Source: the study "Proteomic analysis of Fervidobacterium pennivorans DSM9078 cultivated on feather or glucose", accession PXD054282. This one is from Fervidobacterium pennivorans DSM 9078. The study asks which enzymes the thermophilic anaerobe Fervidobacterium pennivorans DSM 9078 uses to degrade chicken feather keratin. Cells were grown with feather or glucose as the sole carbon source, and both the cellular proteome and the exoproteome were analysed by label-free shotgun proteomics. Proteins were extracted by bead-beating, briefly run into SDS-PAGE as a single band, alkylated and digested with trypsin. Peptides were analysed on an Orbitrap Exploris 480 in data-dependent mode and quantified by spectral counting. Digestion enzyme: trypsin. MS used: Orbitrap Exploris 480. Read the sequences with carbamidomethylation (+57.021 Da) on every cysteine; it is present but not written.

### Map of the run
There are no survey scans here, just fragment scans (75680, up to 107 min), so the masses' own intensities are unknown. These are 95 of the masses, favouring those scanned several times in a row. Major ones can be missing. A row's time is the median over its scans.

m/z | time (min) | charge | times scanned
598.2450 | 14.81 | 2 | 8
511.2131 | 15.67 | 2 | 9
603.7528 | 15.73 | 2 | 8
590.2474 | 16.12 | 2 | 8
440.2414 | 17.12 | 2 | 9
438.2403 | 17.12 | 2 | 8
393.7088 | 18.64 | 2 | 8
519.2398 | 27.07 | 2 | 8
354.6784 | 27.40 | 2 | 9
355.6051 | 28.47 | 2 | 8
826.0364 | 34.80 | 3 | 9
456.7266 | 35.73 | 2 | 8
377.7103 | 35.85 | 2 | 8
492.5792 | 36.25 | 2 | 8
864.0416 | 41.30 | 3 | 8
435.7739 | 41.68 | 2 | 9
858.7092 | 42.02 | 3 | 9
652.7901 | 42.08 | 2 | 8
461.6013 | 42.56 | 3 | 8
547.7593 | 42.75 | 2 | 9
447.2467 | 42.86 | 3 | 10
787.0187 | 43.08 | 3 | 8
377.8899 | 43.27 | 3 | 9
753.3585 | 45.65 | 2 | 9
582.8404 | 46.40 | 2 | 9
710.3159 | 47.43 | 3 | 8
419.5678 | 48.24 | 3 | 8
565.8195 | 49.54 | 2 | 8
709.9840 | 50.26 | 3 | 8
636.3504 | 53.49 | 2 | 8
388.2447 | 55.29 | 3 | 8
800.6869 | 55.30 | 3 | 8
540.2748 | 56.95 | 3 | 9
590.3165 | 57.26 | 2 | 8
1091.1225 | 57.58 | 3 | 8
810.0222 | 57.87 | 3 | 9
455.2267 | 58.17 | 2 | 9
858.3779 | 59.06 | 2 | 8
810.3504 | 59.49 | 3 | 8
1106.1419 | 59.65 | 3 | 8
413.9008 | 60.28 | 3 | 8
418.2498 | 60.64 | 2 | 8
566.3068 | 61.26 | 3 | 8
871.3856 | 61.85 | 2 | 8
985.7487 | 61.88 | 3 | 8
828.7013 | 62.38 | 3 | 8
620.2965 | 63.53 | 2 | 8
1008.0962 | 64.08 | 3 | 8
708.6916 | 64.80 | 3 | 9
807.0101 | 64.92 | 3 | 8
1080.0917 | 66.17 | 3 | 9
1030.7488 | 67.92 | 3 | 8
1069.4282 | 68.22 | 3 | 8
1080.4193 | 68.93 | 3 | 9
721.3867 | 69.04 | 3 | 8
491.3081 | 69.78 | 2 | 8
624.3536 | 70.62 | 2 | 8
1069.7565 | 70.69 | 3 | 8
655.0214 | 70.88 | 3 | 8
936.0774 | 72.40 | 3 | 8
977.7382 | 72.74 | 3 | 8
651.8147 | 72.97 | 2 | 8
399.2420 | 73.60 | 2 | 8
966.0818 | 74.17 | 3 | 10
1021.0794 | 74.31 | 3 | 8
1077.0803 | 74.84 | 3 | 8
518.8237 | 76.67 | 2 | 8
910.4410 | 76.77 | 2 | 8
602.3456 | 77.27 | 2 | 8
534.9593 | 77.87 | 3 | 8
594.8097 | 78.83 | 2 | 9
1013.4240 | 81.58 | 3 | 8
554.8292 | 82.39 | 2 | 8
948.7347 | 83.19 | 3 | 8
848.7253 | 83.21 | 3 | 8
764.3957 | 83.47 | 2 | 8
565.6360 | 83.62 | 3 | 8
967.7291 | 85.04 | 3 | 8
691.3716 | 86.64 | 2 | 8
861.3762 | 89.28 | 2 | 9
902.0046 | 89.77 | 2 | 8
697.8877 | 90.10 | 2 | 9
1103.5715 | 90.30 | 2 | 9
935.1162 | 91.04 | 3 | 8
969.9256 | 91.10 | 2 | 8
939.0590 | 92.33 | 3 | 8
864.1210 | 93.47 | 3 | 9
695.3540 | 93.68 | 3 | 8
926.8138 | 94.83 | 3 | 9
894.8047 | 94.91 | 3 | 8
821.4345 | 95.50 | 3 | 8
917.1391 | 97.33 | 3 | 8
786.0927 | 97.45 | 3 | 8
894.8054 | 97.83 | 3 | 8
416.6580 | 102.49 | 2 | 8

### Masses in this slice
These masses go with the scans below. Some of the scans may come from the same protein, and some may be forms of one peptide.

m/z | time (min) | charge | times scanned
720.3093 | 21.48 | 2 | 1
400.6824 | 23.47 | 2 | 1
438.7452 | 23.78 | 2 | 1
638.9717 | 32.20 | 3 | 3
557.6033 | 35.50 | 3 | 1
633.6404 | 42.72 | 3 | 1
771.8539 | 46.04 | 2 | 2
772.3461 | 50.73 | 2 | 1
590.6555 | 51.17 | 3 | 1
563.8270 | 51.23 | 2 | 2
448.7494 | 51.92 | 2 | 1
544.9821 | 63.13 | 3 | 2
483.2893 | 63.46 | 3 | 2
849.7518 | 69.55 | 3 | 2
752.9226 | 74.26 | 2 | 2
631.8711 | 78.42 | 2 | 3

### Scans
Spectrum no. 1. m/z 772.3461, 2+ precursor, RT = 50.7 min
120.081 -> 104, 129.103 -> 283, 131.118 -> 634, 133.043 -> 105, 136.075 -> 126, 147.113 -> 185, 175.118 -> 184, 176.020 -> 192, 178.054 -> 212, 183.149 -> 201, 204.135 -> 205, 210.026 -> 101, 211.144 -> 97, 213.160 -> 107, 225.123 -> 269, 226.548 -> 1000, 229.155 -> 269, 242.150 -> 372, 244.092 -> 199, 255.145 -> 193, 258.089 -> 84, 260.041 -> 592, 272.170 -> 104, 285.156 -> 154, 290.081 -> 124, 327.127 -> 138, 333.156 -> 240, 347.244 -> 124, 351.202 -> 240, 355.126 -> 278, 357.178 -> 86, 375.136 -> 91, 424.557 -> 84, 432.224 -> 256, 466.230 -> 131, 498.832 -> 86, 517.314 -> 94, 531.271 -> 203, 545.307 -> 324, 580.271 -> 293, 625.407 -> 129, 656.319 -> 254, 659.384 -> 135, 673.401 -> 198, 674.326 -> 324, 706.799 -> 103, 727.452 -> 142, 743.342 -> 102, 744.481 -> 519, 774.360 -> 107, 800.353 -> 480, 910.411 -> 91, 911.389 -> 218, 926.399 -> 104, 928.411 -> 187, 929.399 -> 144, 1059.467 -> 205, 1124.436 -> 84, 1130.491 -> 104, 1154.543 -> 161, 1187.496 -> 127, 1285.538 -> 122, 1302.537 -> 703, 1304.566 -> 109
Candidates:
1) LQN[Deamidated]GAMQGYNDFGK (confidence 99%)
From: Phospholipid-binding protein, PBP family (Ferpe_0486, H9UAT1)
Identified fragments:
147.11: y1
204.14: y2
351.20: y3
466.23: y4
580.27: y5
743.34: y6
800.35: y7
928.41: y8
1059.47: y9
1130.49: y10
1187.50: y11
1302.54: y12
242.15: b2
357.18: b3
129.10: y1-H2O
910.41: y8-H2O
911.39: y8-NH3
706.80: y13-H2O^2+
225.12: b2-NH3
244.09: internal N[Deamidated]GA
375.14: internal N[Deamidated]GAM
120.08: immonium F
136.08: immonium Y

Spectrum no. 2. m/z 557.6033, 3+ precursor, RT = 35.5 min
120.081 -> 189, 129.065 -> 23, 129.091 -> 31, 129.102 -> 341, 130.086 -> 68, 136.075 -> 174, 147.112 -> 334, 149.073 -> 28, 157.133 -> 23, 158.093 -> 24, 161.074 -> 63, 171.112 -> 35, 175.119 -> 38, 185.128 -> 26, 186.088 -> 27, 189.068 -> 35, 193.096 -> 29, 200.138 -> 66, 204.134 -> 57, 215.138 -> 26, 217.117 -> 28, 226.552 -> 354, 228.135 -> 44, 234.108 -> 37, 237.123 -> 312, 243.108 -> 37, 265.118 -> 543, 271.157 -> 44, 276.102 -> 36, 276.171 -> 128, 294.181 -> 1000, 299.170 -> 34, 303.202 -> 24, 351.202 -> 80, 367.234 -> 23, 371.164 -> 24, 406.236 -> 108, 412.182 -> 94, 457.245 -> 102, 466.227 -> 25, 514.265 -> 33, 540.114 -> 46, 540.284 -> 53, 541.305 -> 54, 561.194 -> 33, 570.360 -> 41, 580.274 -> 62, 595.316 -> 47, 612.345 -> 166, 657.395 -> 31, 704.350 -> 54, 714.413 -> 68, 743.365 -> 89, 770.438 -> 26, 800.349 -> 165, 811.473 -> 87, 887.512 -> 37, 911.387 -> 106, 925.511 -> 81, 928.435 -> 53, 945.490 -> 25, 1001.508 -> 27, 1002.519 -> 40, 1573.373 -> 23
Compared with scan 1, this peptide measures about 127.11 Da heavier. Shared peaks include scan 1's y1, y2, y3, y4, y5 and y7.
Candidates:
1) KLQNGAMQGYNDFGK (confidence 99%)
From: Phospholipid-binding protein, PBP family (Ferpe_0486, H9UAT1)
Identified fragments:
147.11: y1
204.13: y2
351.20: y3
466.23: y4
580.27: y5
800.35: y7
541.31: b5
271.16: b5^2+
612.35: b6
129.10: y1-H2O
130.09: y1-NH3
911.39: y8-NH3
595.32: b6-NH3
243.11: internal NGA
371.16: internal QNGA
120.08: immonium F
136.08: immonium Y

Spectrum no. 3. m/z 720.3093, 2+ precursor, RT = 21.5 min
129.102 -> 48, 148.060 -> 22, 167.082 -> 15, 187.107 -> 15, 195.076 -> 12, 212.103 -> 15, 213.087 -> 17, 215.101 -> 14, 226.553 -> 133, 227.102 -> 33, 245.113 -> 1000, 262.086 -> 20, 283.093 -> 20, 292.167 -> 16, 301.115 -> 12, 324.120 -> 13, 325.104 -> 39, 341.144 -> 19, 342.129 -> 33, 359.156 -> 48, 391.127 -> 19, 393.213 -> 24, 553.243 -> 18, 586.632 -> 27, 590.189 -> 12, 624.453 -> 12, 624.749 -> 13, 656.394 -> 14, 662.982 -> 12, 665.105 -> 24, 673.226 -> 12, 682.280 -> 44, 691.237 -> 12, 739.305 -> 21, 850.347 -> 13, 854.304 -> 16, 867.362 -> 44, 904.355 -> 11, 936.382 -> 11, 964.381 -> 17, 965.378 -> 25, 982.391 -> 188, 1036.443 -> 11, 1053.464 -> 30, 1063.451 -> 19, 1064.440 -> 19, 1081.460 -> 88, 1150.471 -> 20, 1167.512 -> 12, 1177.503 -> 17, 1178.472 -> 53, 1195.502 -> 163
Candidates:
1) KYTCEGQDVNPE (confidence 99%)
From: Phospholipid-binding protein, PBP family (Ferpe_0486, H9UAT1)
Identified fragments:
148.06: y1
245.11: y2
359.16: y3
292.17: b2
393.21: b3
553.24: b4
682.28: b5
739.31: b6
867.36: b7
982.39: b8
1081.46: b9
1195.50: b10
227.10: y2-H2O
341.14: y3-H2O
342.13: y3-NH3
964.38: b8-H2O
1063.45: b9-H2O
1064.44: b9-NH3
1177.50: b10-H2O
1178.47: b10-NH3
1053.46: a9
1167.51: a10
187.11: internal DV-CO
212.10: internal NP
215.10: internal DV
262.09: internal TC
301.12: internal GQD
391.13: internal TCE

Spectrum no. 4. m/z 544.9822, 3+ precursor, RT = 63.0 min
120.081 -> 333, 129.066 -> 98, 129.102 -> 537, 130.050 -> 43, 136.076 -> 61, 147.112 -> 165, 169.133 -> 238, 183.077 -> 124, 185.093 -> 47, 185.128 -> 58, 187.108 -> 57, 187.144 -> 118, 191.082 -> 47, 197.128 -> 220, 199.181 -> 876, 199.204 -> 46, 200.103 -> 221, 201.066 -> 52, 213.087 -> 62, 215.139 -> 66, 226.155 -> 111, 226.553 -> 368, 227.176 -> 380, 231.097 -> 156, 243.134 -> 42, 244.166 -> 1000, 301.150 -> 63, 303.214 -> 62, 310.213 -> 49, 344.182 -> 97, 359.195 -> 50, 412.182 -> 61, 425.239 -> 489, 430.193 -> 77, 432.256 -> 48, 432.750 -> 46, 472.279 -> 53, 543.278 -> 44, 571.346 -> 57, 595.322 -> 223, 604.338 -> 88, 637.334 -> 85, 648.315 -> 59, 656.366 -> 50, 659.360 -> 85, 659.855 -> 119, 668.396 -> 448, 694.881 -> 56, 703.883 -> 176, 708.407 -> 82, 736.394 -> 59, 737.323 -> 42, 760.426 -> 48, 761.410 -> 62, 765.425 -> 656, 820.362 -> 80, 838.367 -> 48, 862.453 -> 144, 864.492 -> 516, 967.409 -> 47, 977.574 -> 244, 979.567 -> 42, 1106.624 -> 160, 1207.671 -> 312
Candidates:
1) ILAQTEIVGLYERK (confidence 99%)
From: Phospholipid-binding protein, PBP family (Ferpe_0486, H9UAT1)
Identified fragments:
147.11: y1
303.21: y2
432.26: y3
595.32: y4
708.41: y5
765.43: y6
864.49: y7
432.75: y7^2+
977.57: y8
1106.62: y9
1207.67: y10
604.34: y10^2+
703.88: y12^2+
760.43: y13^2+
227.18: b2
656.37: b6
129.10: y1-H2O
659.36: y11-H2O^2+
659.86: y11-NH3^2+
694.88: y12-H2O^2+
199.18: a2
185.13: internal LA
200.10: internal AQ
213.09: internal TE-H2O
215.14: internal EI-CO
231.10: internal TE
243.13: internal EI
301.15: internal AQT
344.18: internal TEI
430.19: internal AQTE
136.08: immonium Y

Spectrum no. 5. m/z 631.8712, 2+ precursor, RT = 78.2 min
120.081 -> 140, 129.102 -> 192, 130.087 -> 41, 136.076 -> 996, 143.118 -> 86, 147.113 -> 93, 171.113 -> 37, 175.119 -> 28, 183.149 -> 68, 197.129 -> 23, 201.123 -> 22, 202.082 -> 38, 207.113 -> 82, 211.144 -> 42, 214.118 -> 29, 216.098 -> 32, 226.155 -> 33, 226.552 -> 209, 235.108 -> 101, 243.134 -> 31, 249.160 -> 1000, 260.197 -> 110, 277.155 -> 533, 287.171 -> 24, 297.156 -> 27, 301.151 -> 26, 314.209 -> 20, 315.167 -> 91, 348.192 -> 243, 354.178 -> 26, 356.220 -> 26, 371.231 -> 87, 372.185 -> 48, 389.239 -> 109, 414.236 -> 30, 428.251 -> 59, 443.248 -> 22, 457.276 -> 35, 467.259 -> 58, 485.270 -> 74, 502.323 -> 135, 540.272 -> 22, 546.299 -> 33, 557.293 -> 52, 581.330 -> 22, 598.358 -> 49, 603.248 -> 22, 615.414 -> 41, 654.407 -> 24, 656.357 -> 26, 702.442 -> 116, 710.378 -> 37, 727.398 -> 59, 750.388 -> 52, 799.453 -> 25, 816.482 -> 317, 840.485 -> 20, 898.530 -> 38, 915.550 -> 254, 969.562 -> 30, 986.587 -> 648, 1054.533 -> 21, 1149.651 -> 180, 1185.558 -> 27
Candidates:
1) IYAVNSLIELK (confidence 99%)
From: Phospholipid-binding protein, PBP family (Ferpe_0486, H9UAT1)
Identified fragments:
147.11: y1
260.20: y2
389.24: y3
502.32: y4
702.44: y6
816.48: y7
915.55: y8
986.59: y9
1149.65: y10
277.16: b2
348.19: b3
129.10: y1-H2O
130.09: y1-NH3
371.23: y3-H2O
799.45: y7-NH3
898.53: y8-NH3
969.56: y9-NH3
249.16: a2
143.12: internal AV-CO
171.11: internal AV
201.12: internal SL
202.08: internal NS
207.11: internal YA-CO
214.12: internal VN
235.11: internal YA
243.13: internal IE
297.16: internal NSL-H2O
301.15: internal VNS
314.21: internal SLI
315.17: internal NSL
356.22: internal LIE
372.19: internal AVNS
414.24: internal VNSL
428.25: internal NSLI
443.25: internal SLIE
136.08: immonium Y

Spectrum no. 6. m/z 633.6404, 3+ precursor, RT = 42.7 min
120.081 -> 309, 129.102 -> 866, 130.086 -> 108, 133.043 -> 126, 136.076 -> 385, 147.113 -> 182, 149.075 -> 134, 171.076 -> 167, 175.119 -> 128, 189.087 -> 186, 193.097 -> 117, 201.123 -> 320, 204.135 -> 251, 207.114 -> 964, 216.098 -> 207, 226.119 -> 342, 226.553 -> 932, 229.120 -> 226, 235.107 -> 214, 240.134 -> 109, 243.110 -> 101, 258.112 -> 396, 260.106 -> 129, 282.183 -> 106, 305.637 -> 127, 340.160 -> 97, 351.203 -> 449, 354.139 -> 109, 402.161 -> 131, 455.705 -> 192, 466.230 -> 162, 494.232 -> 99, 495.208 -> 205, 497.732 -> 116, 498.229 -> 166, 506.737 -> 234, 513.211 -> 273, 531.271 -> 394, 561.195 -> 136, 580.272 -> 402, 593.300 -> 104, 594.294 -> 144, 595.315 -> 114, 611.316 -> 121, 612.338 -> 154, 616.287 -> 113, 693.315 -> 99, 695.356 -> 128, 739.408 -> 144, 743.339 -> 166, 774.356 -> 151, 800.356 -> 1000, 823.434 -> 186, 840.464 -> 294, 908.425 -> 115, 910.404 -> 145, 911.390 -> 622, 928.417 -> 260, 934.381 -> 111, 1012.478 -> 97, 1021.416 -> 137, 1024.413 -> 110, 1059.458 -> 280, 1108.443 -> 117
Relative to scan 2, this peptide measures about 228.11 Da heavier. The peaks in common include that scan's y1, y2, y3, y4, y5 and y7. Shifted by that mass: scan 2's b6 to 840.46 (b8 here).
Candidates:
1) VEKLQNGAMQGYNDFGK (confidence 99%)
From: Phospholipid-binding protein, PBP family (Ferpe_0486, H9UAT1)
Identified fragments:
147.11: y1
204.14: y2
351.20: y3
466.23: y4
580.27: y5
743.34: y6
800.36: y7
928.42: y8
1059.46: y9
229.12: b2
840.46: b8
129.10: y1-H2O
130.09: y1-NH3
910.40: y8-H2O
911.39: y8-NH3
455.71: y8-H2O^2+
823.43: b8-NH3
201.12: a2
243.11: internal NGA
260.11: internal GAM
120.08: immonium F
136.08: immonium Y

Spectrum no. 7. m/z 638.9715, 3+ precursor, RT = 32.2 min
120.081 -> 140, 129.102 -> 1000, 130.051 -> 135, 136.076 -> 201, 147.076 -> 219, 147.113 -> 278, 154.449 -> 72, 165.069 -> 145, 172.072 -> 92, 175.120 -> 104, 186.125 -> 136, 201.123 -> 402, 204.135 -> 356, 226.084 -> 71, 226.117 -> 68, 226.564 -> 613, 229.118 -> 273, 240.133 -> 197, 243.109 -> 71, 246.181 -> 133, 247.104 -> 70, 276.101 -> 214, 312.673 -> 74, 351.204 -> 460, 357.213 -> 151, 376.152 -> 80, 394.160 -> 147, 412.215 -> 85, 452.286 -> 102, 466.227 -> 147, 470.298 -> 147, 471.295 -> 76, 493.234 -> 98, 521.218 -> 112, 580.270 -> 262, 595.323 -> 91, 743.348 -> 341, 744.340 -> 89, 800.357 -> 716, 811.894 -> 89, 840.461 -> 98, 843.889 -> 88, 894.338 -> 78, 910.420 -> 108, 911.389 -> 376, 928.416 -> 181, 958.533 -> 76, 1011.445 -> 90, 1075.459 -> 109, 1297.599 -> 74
Compared with scan 6, this peptide measures about 15.99 Da heavier. Shared peaks include scan 6's y1, y2, y3, y4, y5, y6, y7 and y8. Shifted by that mass: scan 6's y9 to 1075.46.
Candidates:
1) VEKLQNGAM[Oxidation]QGYNDFGK (confidence 99%)
From: Phospholipid-binding protein, PBP family (Ferpe_0486, H9UAT1)
Identified fragments:
147.11: y1
204.14: y2
351.20: y3
466.23: y4
580.27: y5
743.35: y6
800.36: y7
928.42: y8
1075.46: y9
843.89: y15^2+
229.12: b2
357.21: b3
470.30: b4
840.46: b8
129.10: y1-H2O
186.13: y2-H2O
910.42: y8-H2O
911.39: y8-NH3
811.89: y15-CH4SO^2+
452.29: b4-H2O
412.22: b8-NH3^2+
201.12: a2
172.07: internal NG
243.11: internal QN
276.10: internal M[Oxidation]Q
120.08: immonium F
136.08: immonium Y

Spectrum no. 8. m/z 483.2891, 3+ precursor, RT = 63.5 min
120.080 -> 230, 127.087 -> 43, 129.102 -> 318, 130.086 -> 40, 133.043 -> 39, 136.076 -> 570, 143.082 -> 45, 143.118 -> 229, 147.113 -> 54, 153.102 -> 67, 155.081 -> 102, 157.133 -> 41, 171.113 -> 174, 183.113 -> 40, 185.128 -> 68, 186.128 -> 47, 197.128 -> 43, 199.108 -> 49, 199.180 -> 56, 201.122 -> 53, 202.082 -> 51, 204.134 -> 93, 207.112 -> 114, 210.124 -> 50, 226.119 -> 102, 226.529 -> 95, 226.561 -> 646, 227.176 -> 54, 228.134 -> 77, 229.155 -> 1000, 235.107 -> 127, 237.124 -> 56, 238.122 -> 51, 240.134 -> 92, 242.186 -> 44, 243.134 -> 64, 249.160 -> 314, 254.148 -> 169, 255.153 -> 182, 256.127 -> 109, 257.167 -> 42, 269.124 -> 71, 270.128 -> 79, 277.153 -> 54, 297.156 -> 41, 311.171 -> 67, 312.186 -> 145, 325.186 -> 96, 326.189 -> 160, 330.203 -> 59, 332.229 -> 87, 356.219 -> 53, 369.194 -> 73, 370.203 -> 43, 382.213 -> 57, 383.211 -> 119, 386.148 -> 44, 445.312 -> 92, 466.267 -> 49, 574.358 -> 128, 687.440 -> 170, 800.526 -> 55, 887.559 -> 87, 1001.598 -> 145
Against scan 5, this peptide measures about 185.12 Da heavier. The peaks in common include that scan's b2 and y1. Moved by the same mass: scan 5's y2 to 445.31 (y4 here), y3 to 574.36 (y5 here), y4 to 687.44 (y6 here), y6 to 887.56 (y8 here), y7 to 1001.60 (y9 here).
Candidates:
1) IYAVNSLIELKGK (confidence 99%)
From: Phospholipid-binding protein, PBP family (Ferpe_0486, H9UAT1)
Identified fragments:
147.11: y1
204.13: y2
332.23: y3
445.31: y4
574.36: y5
687.44: y6
800.53: y7
887.56: y8
1001.60: y9
277.15: b2
129.10: y1-H2O
130.09: y1-NH3
249.16: a2
356.22: internal LIE
136.08: immonium Y

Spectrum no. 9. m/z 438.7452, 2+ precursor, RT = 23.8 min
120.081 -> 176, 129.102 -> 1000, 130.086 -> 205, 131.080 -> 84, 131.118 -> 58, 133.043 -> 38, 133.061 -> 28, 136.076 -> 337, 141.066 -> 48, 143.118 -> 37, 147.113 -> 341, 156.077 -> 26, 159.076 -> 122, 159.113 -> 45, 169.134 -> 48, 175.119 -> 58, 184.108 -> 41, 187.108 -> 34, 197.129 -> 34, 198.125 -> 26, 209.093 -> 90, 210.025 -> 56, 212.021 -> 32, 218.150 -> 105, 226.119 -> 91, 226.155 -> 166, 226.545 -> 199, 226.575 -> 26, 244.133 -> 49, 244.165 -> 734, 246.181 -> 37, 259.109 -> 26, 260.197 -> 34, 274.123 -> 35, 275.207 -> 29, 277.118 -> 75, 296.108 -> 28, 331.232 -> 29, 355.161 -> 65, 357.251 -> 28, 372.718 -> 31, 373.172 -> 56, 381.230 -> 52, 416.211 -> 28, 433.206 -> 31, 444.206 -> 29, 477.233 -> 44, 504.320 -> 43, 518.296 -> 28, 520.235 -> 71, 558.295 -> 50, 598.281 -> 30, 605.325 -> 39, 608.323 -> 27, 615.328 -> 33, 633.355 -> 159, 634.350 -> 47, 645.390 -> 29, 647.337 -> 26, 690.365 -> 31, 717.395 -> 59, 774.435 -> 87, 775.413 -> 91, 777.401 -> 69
Candidates:
1) DKEFIPK (confidence 99%)
From: Phospholipid-binding protein, PBP family (Ferpe_0486, H9UAT1)
Identified fragments:
147.11: y1
244.17: y2
357.25: y3
504.32: y4
633.36: y5
381.23: y6^2+
244.13: b2
373.17: b3
520.24: b4
129.10: y1-H2O
130.09: y1-NH3
226.16: y2-H2O
372.72: y6-NH3^2+
226.12: b2-H2O
355.16: b3-H2O
518.30: internal KEFI
120.08: immonium F

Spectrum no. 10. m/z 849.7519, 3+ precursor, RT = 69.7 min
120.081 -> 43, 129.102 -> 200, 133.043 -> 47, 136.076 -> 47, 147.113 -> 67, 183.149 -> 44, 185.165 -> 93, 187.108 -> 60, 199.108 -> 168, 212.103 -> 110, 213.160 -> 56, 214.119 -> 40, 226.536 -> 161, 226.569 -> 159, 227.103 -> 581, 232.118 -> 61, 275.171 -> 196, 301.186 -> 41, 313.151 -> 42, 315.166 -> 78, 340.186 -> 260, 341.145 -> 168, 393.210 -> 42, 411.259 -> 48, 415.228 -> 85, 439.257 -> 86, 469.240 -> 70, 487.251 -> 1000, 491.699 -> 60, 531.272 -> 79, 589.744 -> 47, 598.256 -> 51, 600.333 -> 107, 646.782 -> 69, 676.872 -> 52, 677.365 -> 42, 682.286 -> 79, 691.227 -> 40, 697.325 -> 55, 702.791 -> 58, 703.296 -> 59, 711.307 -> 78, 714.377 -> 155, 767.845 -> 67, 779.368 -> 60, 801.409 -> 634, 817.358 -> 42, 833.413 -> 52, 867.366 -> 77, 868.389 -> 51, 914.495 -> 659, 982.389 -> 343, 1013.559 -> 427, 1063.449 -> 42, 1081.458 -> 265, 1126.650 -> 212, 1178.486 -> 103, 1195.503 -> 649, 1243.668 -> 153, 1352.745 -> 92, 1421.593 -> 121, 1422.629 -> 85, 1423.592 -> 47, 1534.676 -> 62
Relative to scan 3, the neutral mass is about 1107.63 Da heavier. Shared peaks include that scan's b3, b5, b7, b8, b9 and b10. Moved by the same mass: scan 3's y2 to 1352.75 (y13 here).
Candidates:
1) KYTCEGQDVNPELVISNIPDGAK (confidence 99%)
From: Phospholipid-binding protein, PBP family (Ferpe_0486, H9UAT1)
Identified fragments:
147.11: y1
275.17: y3
487.25: y5
600.33: y6
714.38: y7
801.41: y8
914.50: y9
1013.56: y10
1126.65: y11
1352.75: y13
676.87: y13^2+
393.21: b3
682.29: b5
867.37: b7
982.39: b8
491.70: b8^2+
1081.46: b9
1195.50: b10
598.26: b10^2+
646.78: b11^2+
1421.59: b12
711.31: b12^2+
1534.68: b13
767.85: b13^2+
129.10: y1-H2O
469.24: y5-H2O
1063.45: b9-H2O
1178.49: b10-NH3
589.74: b10-NH3^2+
702.79: b12-NH3^2+
185.17: internal LV-CO
199.11: internal PE-CO
212.10: internal NP
213.16: internal LV
214.12: internal VN
227.10: internal PE
315.17: internal ISN
340.19: internal PEL
341.15: internal NPE
439.26: internal PELV
133.04: immonium C(cam)
136.08: immonium Y
703.30: b12-NH3^2+ 13C

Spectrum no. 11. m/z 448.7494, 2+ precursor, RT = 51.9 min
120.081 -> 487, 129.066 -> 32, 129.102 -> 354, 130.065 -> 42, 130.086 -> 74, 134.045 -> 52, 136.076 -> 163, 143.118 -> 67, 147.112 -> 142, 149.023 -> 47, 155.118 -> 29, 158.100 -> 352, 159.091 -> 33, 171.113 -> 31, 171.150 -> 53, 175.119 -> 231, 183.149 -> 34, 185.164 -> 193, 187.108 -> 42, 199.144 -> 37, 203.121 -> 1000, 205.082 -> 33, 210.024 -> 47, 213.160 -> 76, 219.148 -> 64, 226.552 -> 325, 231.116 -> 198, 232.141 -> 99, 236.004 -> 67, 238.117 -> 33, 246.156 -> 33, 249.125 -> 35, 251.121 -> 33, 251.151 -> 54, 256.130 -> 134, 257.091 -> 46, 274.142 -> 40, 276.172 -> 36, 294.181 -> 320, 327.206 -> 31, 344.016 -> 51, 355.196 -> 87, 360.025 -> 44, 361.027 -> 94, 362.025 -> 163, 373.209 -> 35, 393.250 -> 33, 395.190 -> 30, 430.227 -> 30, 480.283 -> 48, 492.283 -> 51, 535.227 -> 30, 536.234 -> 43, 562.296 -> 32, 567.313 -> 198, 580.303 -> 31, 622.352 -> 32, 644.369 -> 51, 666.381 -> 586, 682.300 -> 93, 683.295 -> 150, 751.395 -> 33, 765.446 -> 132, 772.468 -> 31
Candidates:
1) MVVSSVFK (confidence 99%)
From: Phospholipid-binding protein, PBP family (Ferpe_0486, H9UAT1)
Identified fragments:
147.11: y1
294.18: y2
393.25: y3
480.28: y4
567.31: y5
666.38: y6
765.45: y7
231.12: b2
129.10: y1-H2O
130.09: y1-NH3
276.17: y2-H2O
203.12: a2
171.15: internal VV-CO
187.11: internal VS
199.14: internal VV
256.13: internal VSS-H2O
274.14: internal VSS
373.21: internal VVSS
120.08: immonium F

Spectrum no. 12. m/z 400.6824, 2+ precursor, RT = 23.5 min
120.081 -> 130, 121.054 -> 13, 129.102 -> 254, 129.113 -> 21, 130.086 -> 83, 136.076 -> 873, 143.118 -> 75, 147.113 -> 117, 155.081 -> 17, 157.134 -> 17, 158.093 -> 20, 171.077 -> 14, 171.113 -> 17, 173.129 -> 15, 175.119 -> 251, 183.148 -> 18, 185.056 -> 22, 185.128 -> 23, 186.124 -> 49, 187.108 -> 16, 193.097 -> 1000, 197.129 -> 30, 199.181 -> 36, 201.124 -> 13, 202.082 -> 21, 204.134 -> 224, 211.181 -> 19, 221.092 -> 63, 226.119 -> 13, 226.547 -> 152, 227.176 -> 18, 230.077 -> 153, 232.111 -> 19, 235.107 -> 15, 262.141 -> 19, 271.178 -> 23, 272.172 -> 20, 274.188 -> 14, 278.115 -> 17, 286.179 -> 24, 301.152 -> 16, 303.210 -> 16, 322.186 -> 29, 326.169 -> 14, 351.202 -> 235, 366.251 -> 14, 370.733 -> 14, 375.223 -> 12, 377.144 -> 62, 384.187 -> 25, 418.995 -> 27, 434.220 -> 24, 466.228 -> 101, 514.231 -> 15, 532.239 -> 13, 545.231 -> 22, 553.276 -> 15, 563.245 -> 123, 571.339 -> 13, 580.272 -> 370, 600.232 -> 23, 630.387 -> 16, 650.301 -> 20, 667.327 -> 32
Relative to scan 2, the neutral mass is about 870.44 Da lighter. The peaks in common include that scan's y1, y2, y3, y4 and y5.
Candidates:
1) GYNDFGK (confidence 99%)
From: Phospholipid-binding protein, PBP family (Ferpe_0486, H9UAT1)
Identified fragments:
147.11: y1
204.13: y2
351.20: y3
466.23: y4
580.27: y5
221.09: b2
129.10: y1-H2O
130.09: y1-NH3
186.12: y2-H2O
187.11: y2-NH3
563.25: y5-NH3
193.10: a2
202.08: internal ND-CO
230.08: internal ND
278.12: internal YN
377.14: internal NDF
120.08: immonium F
136.08: immonium Y

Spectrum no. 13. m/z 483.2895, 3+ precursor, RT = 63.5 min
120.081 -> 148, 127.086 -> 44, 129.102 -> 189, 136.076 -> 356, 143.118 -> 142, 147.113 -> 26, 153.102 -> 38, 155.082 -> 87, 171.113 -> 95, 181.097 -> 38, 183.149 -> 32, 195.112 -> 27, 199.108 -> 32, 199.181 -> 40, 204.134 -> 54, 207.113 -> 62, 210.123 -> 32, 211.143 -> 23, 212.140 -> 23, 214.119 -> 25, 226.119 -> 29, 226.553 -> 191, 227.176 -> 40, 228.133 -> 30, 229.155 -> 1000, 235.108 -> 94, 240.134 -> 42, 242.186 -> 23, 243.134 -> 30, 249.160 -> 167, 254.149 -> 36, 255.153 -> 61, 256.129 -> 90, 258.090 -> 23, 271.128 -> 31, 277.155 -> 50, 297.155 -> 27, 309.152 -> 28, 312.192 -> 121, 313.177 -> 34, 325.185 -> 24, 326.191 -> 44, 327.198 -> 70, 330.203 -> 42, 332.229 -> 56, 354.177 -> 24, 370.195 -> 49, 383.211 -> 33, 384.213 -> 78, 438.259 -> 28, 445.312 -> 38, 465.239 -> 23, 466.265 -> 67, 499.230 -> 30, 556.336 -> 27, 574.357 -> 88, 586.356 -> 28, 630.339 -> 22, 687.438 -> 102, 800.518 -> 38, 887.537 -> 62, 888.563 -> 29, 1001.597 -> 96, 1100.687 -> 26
The same precursor as scan 8 and at about the same time. Shared peaks include scan 8's y1, y2, y3, y4, y5, y6, y7 and y9.
Candidates:
1) IYAVNSLIELKGK (confidence 99%)
From: Phospholipid-binding protein, PBP family (Ferpe_0486, H9UAT1)
Identified fragments:
147.11: y1
204.13: y2
332.23: y3
445.31: y4
574.36: y5
687.44: y6
800.52: y7
1001.60: y9
586.36: y11^2+
277.16: b2
129.10: y1-H2O
249.16: a2
136.08: immonium Y

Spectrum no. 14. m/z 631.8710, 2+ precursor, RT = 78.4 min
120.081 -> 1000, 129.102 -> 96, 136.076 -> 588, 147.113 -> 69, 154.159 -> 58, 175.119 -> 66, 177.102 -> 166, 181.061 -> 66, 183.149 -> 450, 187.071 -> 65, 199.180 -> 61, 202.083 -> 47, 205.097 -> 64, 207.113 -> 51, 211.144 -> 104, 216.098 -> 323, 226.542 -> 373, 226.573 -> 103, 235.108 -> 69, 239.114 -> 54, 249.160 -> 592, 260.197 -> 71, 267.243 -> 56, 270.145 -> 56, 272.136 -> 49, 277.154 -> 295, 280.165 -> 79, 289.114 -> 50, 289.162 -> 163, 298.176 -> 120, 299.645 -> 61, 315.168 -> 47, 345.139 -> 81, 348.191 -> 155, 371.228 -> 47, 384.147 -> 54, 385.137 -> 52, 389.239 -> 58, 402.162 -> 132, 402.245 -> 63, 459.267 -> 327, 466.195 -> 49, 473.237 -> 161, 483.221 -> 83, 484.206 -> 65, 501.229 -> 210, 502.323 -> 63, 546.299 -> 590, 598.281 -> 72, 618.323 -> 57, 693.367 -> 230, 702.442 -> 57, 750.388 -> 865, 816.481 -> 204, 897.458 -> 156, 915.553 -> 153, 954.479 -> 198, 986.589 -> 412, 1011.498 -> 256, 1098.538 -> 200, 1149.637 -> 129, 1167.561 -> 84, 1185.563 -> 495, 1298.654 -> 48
The same precursor as scan 5 and at about the same time. Recurring here: that scan's y1, y2, y3, y4, y6, y7, y8 and y9.
Candidates:
1) IYAVNSLIELK (confidence 99%)
From: Phospholipid-binding protein, PBP family (Ferpe_0486, H9UAT1)
Identified fragments:
147.11: y1
260.20: y2
389.24: y3
502.32: y4
702.44: y6
816.48: y7
915.55: y8
986.59: y9
277.15: b2
348.19: b3
129.10: y1-H2O
371.23: y3-H2O
249.16: a2
315.17: internal NSL
136.08: immonium Y

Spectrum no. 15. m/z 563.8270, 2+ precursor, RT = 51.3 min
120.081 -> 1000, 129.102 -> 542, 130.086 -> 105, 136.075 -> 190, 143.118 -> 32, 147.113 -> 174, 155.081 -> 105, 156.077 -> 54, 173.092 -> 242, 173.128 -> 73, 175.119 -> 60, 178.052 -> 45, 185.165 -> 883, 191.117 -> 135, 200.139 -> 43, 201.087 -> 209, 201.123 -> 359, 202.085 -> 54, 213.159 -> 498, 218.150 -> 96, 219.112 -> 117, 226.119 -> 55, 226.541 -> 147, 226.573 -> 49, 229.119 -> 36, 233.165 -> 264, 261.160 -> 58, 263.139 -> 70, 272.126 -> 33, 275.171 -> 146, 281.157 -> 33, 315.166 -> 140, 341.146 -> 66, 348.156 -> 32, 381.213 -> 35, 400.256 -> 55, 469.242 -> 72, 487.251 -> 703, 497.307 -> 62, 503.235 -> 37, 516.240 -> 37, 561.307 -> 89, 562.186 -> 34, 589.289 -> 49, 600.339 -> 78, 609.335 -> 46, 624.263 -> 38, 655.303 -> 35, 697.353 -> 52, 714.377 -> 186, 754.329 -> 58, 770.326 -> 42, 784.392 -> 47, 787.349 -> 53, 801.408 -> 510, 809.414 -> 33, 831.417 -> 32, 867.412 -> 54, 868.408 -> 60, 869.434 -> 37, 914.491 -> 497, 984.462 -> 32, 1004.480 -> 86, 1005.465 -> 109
Against scan 10, this peptide measures about 1420.59 Da lighter. Recurring here: that scan's y1, y3, y5, y6, y7, y8 and y9.
Candidates:
1) LVISNIPDGAK (confidence 99%)
From: Phospholipid-binding protein, PBP family (Ferpe_0486, H9UAT1)
Identified fragments:
147.11: y1
218.15: y2
275.17: y3
487.25: y5
600.34: y6
714.38: y7
801.41: y8
914.49: y9
213.16: b2
129.10: y1-H2O
130.09: y1-NH3
200.14: y2-H2O
201.12: y2-NH3
469.24: y5-H2O
697.35: y7-NH3
185.17: a2
315.17: internal ISN
341.15: internal PDGA

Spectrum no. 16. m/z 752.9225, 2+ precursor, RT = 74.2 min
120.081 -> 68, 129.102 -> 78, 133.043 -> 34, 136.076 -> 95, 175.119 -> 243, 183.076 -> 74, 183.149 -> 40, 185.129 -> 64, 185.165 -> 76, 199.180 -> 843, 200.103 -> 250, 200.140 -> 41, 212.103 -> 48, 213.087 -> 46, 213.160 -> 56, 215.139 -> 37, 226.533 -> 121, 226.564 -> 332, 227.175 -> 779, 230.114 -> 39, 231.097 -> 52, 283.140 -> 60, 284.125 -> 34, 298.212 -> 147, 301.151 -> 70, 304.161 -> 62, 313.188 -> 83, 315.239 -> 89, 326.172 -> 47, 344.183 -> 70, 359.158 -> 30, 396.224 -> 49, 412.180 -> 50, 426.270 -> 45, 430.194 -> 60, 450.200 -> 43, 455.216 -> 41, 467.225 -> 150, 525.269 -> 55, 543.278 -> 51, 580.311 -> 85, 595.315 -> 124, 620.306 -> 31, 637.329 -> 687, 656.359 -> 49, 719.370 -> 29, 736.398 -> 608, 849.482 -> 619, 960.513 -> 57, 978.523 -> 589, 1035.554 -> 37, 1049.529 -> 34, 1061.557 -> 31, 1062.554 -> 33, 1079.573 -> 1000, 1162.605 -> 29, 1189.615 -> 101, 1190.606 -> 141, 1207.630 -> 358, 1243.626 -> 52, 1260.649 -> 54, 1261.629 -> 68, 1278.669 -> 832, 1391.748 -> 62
Compared with scan 4, the neutral mass is about 128.09 Da lighter. The peaks in common include that scan's b2 and b6. Shifted by that mass: scan 4's y2 to 175.12 (y1 here), y3 to 304.16 (y2 here), y4 to 467.23 (y3 here), y5 to 580.31 (y4 here), y6 to 637.33 (y5 here).
Candidates:
1) ILAQTEIVGLYER (confidence 99%)
From: Phospholipid-binding protein, PBP family (Ferpe_0486, H9UAT1)
Identified fragments:
175.12: y1
304.16: y2
467.23: y3
580.31: y4
637.33: y5
736.40: y6
849.48: y7
978.52: y8
1079.57: y9
1207.63: y10
1278.67: y11
1391.75: y12
227.18: b2
298.21: b3
426.27: b4
656.36: b6
450.20: y3-NH3
620.31: y5-NH3
719.37: y6-NH3
960.51: y8-H2O
1061.56: y9-H2O
1062.55: y9-NH3
1189.62: y10-H2O
1190.61: y10-NH3
595.32: y10-H2O^2+
1260.65: y11-H2O
199.18: a2
185.13: internal LA
185.17: internal IV-CO
200.10: internal AQ
212.10: internal QT-H2O
213.09: internal TE-H2O
213.16: internal IV
230.11: internal QT
231.10: internal TE
283.14: internal AQT-H2O
301.15: internal AQT
313.19: internal LAQ
326.17: internal TEI-H2O
344.18: internal TEI
359.16: internal QTE
430.19: internal AQTE
136.08: immonium Y

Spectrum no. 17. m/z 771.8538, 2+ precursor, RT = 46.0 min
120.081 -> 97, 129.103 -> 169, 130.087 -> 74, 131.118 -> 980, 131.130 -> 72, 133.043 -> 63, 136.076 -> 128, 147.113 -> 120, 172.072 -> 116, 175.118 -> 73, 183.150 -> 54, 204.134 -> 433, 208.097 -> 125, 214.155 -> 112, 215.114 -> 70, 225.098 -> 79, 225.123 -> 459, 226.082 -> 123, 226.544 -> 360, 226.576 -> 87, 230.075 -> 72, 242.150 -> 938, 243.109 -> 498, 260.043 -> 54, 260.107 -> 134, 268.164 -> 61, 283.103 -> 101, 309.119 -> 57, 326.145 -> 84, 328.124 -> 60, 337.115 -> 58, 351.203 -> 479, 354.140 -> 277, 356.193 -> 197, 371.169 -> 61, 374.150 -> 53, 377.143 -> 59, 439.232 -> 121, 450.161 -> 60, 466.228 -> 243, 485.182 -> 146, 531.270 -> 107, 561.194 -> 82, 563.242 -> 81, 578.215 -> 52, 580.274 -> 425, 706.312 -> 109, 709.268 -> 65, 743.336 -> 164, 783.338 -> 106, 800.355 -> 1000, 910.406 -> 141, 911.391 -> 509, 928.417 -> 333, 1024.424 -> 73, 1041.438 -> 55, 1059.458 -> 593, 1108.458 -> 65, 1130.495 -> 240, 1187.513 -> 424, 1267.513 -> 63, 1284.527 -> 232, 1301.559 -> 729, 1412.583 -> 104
Compared with scan 1, the neutral mass is about 0.98 Da lighter. Recurring here: scan 1's y3, y4, y5, y7, y8, y9, y10 and y11. Moved by the same mass: scan 1's b3 to 356.19, y12 to 1301.56.
Candidates:
1) LQNGAMQGYNDFGK (confidence 99%)
From: Phospholipid-binding protein, PBP family (Ferpe_0486, H9UAT1)
Identified fragments:
147.11: y1
204.13: y2
351.20: y3
466.23: y4
580.27: y5
800.36: y7
928.42: y8
1059.46: y9
1130.50: y10
1187.51: y11
1301.56: y12
242.15: b2
356.19: b3
129.10: y1-H2O
130.09: y1-NH3
563.24: y5-NH3
910.41: y8-H2O
911.39: y8-NH3
1041.44: y9-H2O
1284.53: y12-NH3
1412.58: y13-NH3
706.31: y13-H2O^2+
225.12: b2-NH3
214.16: a2
172.07: internal NG
215.11: internal QN-CO
230.08: internal ND
243.11: internal QN
260.11: internal MQ
371.17: internal QNGA
374.15: internal NGAM
377.14: internal NDF
450.16: internal GYND
120.08: immonium F
136.08: immonium Y

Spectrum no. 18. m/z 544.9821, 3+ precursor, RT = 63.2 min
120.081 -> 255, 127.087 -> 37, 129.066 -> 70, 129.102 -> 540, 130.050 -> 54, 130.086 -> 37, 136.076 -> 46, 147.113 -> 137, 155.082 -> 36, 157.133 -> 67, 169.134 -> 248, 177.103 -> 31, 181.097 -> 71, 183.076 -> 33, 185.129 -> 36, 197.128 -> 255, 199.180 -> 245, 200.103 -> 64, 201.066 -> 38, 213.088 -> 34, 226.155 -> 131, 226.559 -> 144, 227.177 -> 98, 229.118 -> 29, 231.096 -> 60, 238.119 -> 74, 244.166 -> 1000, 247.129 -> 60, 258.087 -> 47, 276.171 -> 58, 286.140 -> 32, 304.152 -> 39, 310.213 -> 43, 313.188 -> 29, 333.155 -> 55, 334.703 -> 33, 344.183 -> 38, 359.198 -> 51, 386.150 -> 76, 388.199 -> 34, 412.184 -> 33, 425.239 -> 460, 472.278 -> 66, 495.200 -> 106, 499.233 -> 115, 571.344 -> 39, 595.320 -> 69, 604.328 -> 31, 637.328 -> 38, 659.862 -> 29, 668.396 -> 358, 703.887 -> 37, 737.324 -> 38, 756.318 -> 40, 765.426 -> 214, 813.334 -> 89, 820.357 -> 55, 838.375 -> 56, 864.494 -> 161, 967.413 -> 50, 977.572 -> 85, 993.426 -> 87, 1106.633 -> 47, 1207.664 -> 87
The same precursor as scan 4 and at about the same time. Recurring here: scan 4's y4, y6, y7, y8, y9, y10, y10^2+ and y12^2+.
Candidates:
1) ILAQTEIVGLYERK (confidence 99%)
From: Phospholipid-binding protein, PBP family (Ferpe_0486, H9UAT1)
Identified fragments:
147.11: y1
595.32: y4
765.43: y6
864.49: y7
977.57: y8
1106.63: y9
1207.66: y10
604.33: y10^2+
703.89: y12^2+
227.18: b2
129.10: y1-H2O
130.09: y1-NH3
659.86: y11-NH3^2+
199.18: a2
136.08: immonium Y

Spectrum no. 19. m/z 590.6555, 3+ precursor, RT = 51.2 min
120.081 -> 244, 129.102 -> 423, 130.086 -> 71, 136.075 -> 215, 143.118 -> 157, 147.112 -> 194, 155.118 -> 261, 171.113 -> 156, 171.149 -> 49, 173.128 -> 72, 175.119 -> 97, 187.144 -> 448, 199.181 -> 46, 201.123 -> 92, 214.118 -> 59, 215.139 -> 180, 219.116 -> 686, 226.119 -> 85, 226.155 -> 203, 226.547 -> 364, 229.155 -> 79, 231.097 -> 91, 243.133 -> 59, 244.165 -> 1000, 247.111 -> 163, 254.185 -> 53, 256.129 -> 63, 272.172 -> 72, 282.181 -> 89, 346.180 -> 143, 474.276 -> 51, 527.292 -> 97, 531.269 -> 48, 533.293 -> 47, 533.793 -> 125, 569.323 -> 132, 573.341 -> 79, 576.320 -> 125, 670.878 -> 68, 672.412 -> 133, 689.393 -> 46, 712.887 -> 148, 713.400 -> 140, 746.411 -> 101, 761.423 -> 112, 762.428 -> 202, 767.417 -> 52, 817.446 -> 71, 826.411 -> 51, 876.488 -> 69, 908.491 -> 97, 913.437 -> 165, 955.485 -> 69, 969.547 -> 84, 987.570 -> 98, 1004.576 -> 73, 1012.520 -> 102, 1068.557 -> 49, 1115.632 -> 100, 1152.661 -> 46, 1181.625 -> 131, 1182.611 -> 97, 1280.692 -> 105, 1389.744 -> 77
Candidates:
1) M[Oxidation]VVSSVFKDKEFIPK (confidence 99%)
From: Phospholipid-binding protein, PBP family (Ferpe_0486, H9UAT1)
Identified fragments:
147.11: y1
244.17: y2
876.49: y7
1004.58: y8
576.32: y9^2+
712.89: y12^2+
762.43: y13^2+
247.11: b2
346.18: b3
129.10: y1-H2O
130.09: y1-NH3
226.16: y2-H2O
282.18: b3-CH4SO
219.12: a2
569.32: prec-CH4SO^3+
120.08: immonium F

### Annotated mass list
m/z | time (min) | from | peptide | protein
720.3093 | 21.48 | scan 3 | KYTCEGQDVNPE | Phospholipid-binding protein, PBP family (H9UAT1)
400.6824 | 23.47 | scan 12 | GYNDFGK | Phospholipid-binding protein, PBP family (H9UAT1)
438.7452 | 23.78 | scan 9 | DKEFIPK | Phospholipid-binding protein, PBP family (H9UAT1)
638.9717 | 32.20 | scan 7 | VEKLQNGAM[Oxidation]QGYNDFGK | Phospholipid-binding protein, PBP family (H9UAT1)
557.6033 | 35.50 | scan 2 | KLQNGAMQGYNDFGK | Phospholipid-binding protein, PBP family (H9UAT1)
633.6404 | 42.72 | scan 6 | VEKLQNGAMQGYNDFGK | Phospholipid-binding protein, PBP family (H9UAT1)
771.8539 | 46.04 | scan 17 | LQNGAMQGYNDFGK | Phospholipid-binding protein, PBP family (H9UAT1)
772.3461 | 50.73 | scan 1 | LQN[Deamidated]GAMQGYNDFGK | Phospholipid-binding protein, PBP family (H9UAT1)
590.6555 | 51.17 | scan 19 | M[Oxidation]VVSSVFKDKEFIPK | Phospholipid-binding protein, PBP family (H9UAT1)
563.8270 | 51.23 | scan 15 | LVISNIPDGAK | Phospholipid-binding protein, PBP family (H9UAT1)
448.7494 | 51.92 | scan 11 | MVVSSVFK | Phospholipid-binding protein, PBP family (H9UAT1)
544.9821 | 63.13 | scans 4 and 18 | ILAQTEIVGLYERK | Phospholipid-binding protein, PBP family (H9UAT1)
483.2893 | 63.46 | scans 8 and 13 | IYAVNSLIELKGK | Phospholipid-binding protein, PBP family (H9UAT1)
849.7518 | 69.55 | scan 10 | KYTCEGQDVNPELVISNIPDGAK | Phospholipid-binding protein, PBP family (H9UAT1)
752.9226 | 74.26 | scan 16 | ILAQTEIVGLYER | Phospholipid-binding protein, PBP family (H9UAT1)
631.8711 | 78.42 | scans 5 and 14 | IYAVNSLIELK | Phospholipid-binding protein, PBP family (H9UAT1)

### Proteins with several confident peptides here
- Scans 1, 2, 3, 4, 5, 6, 7, 8, 9, 10, 11, 12, 13, 14, 15, 16, 17, 18 and 19: 14 peptides of Phospholipid-binding protein, PBP family (Ferpe_0486, H9UAT1). These scans cover residues 1-38, 78-94, 115-127 and 141-154 of its 154 residues.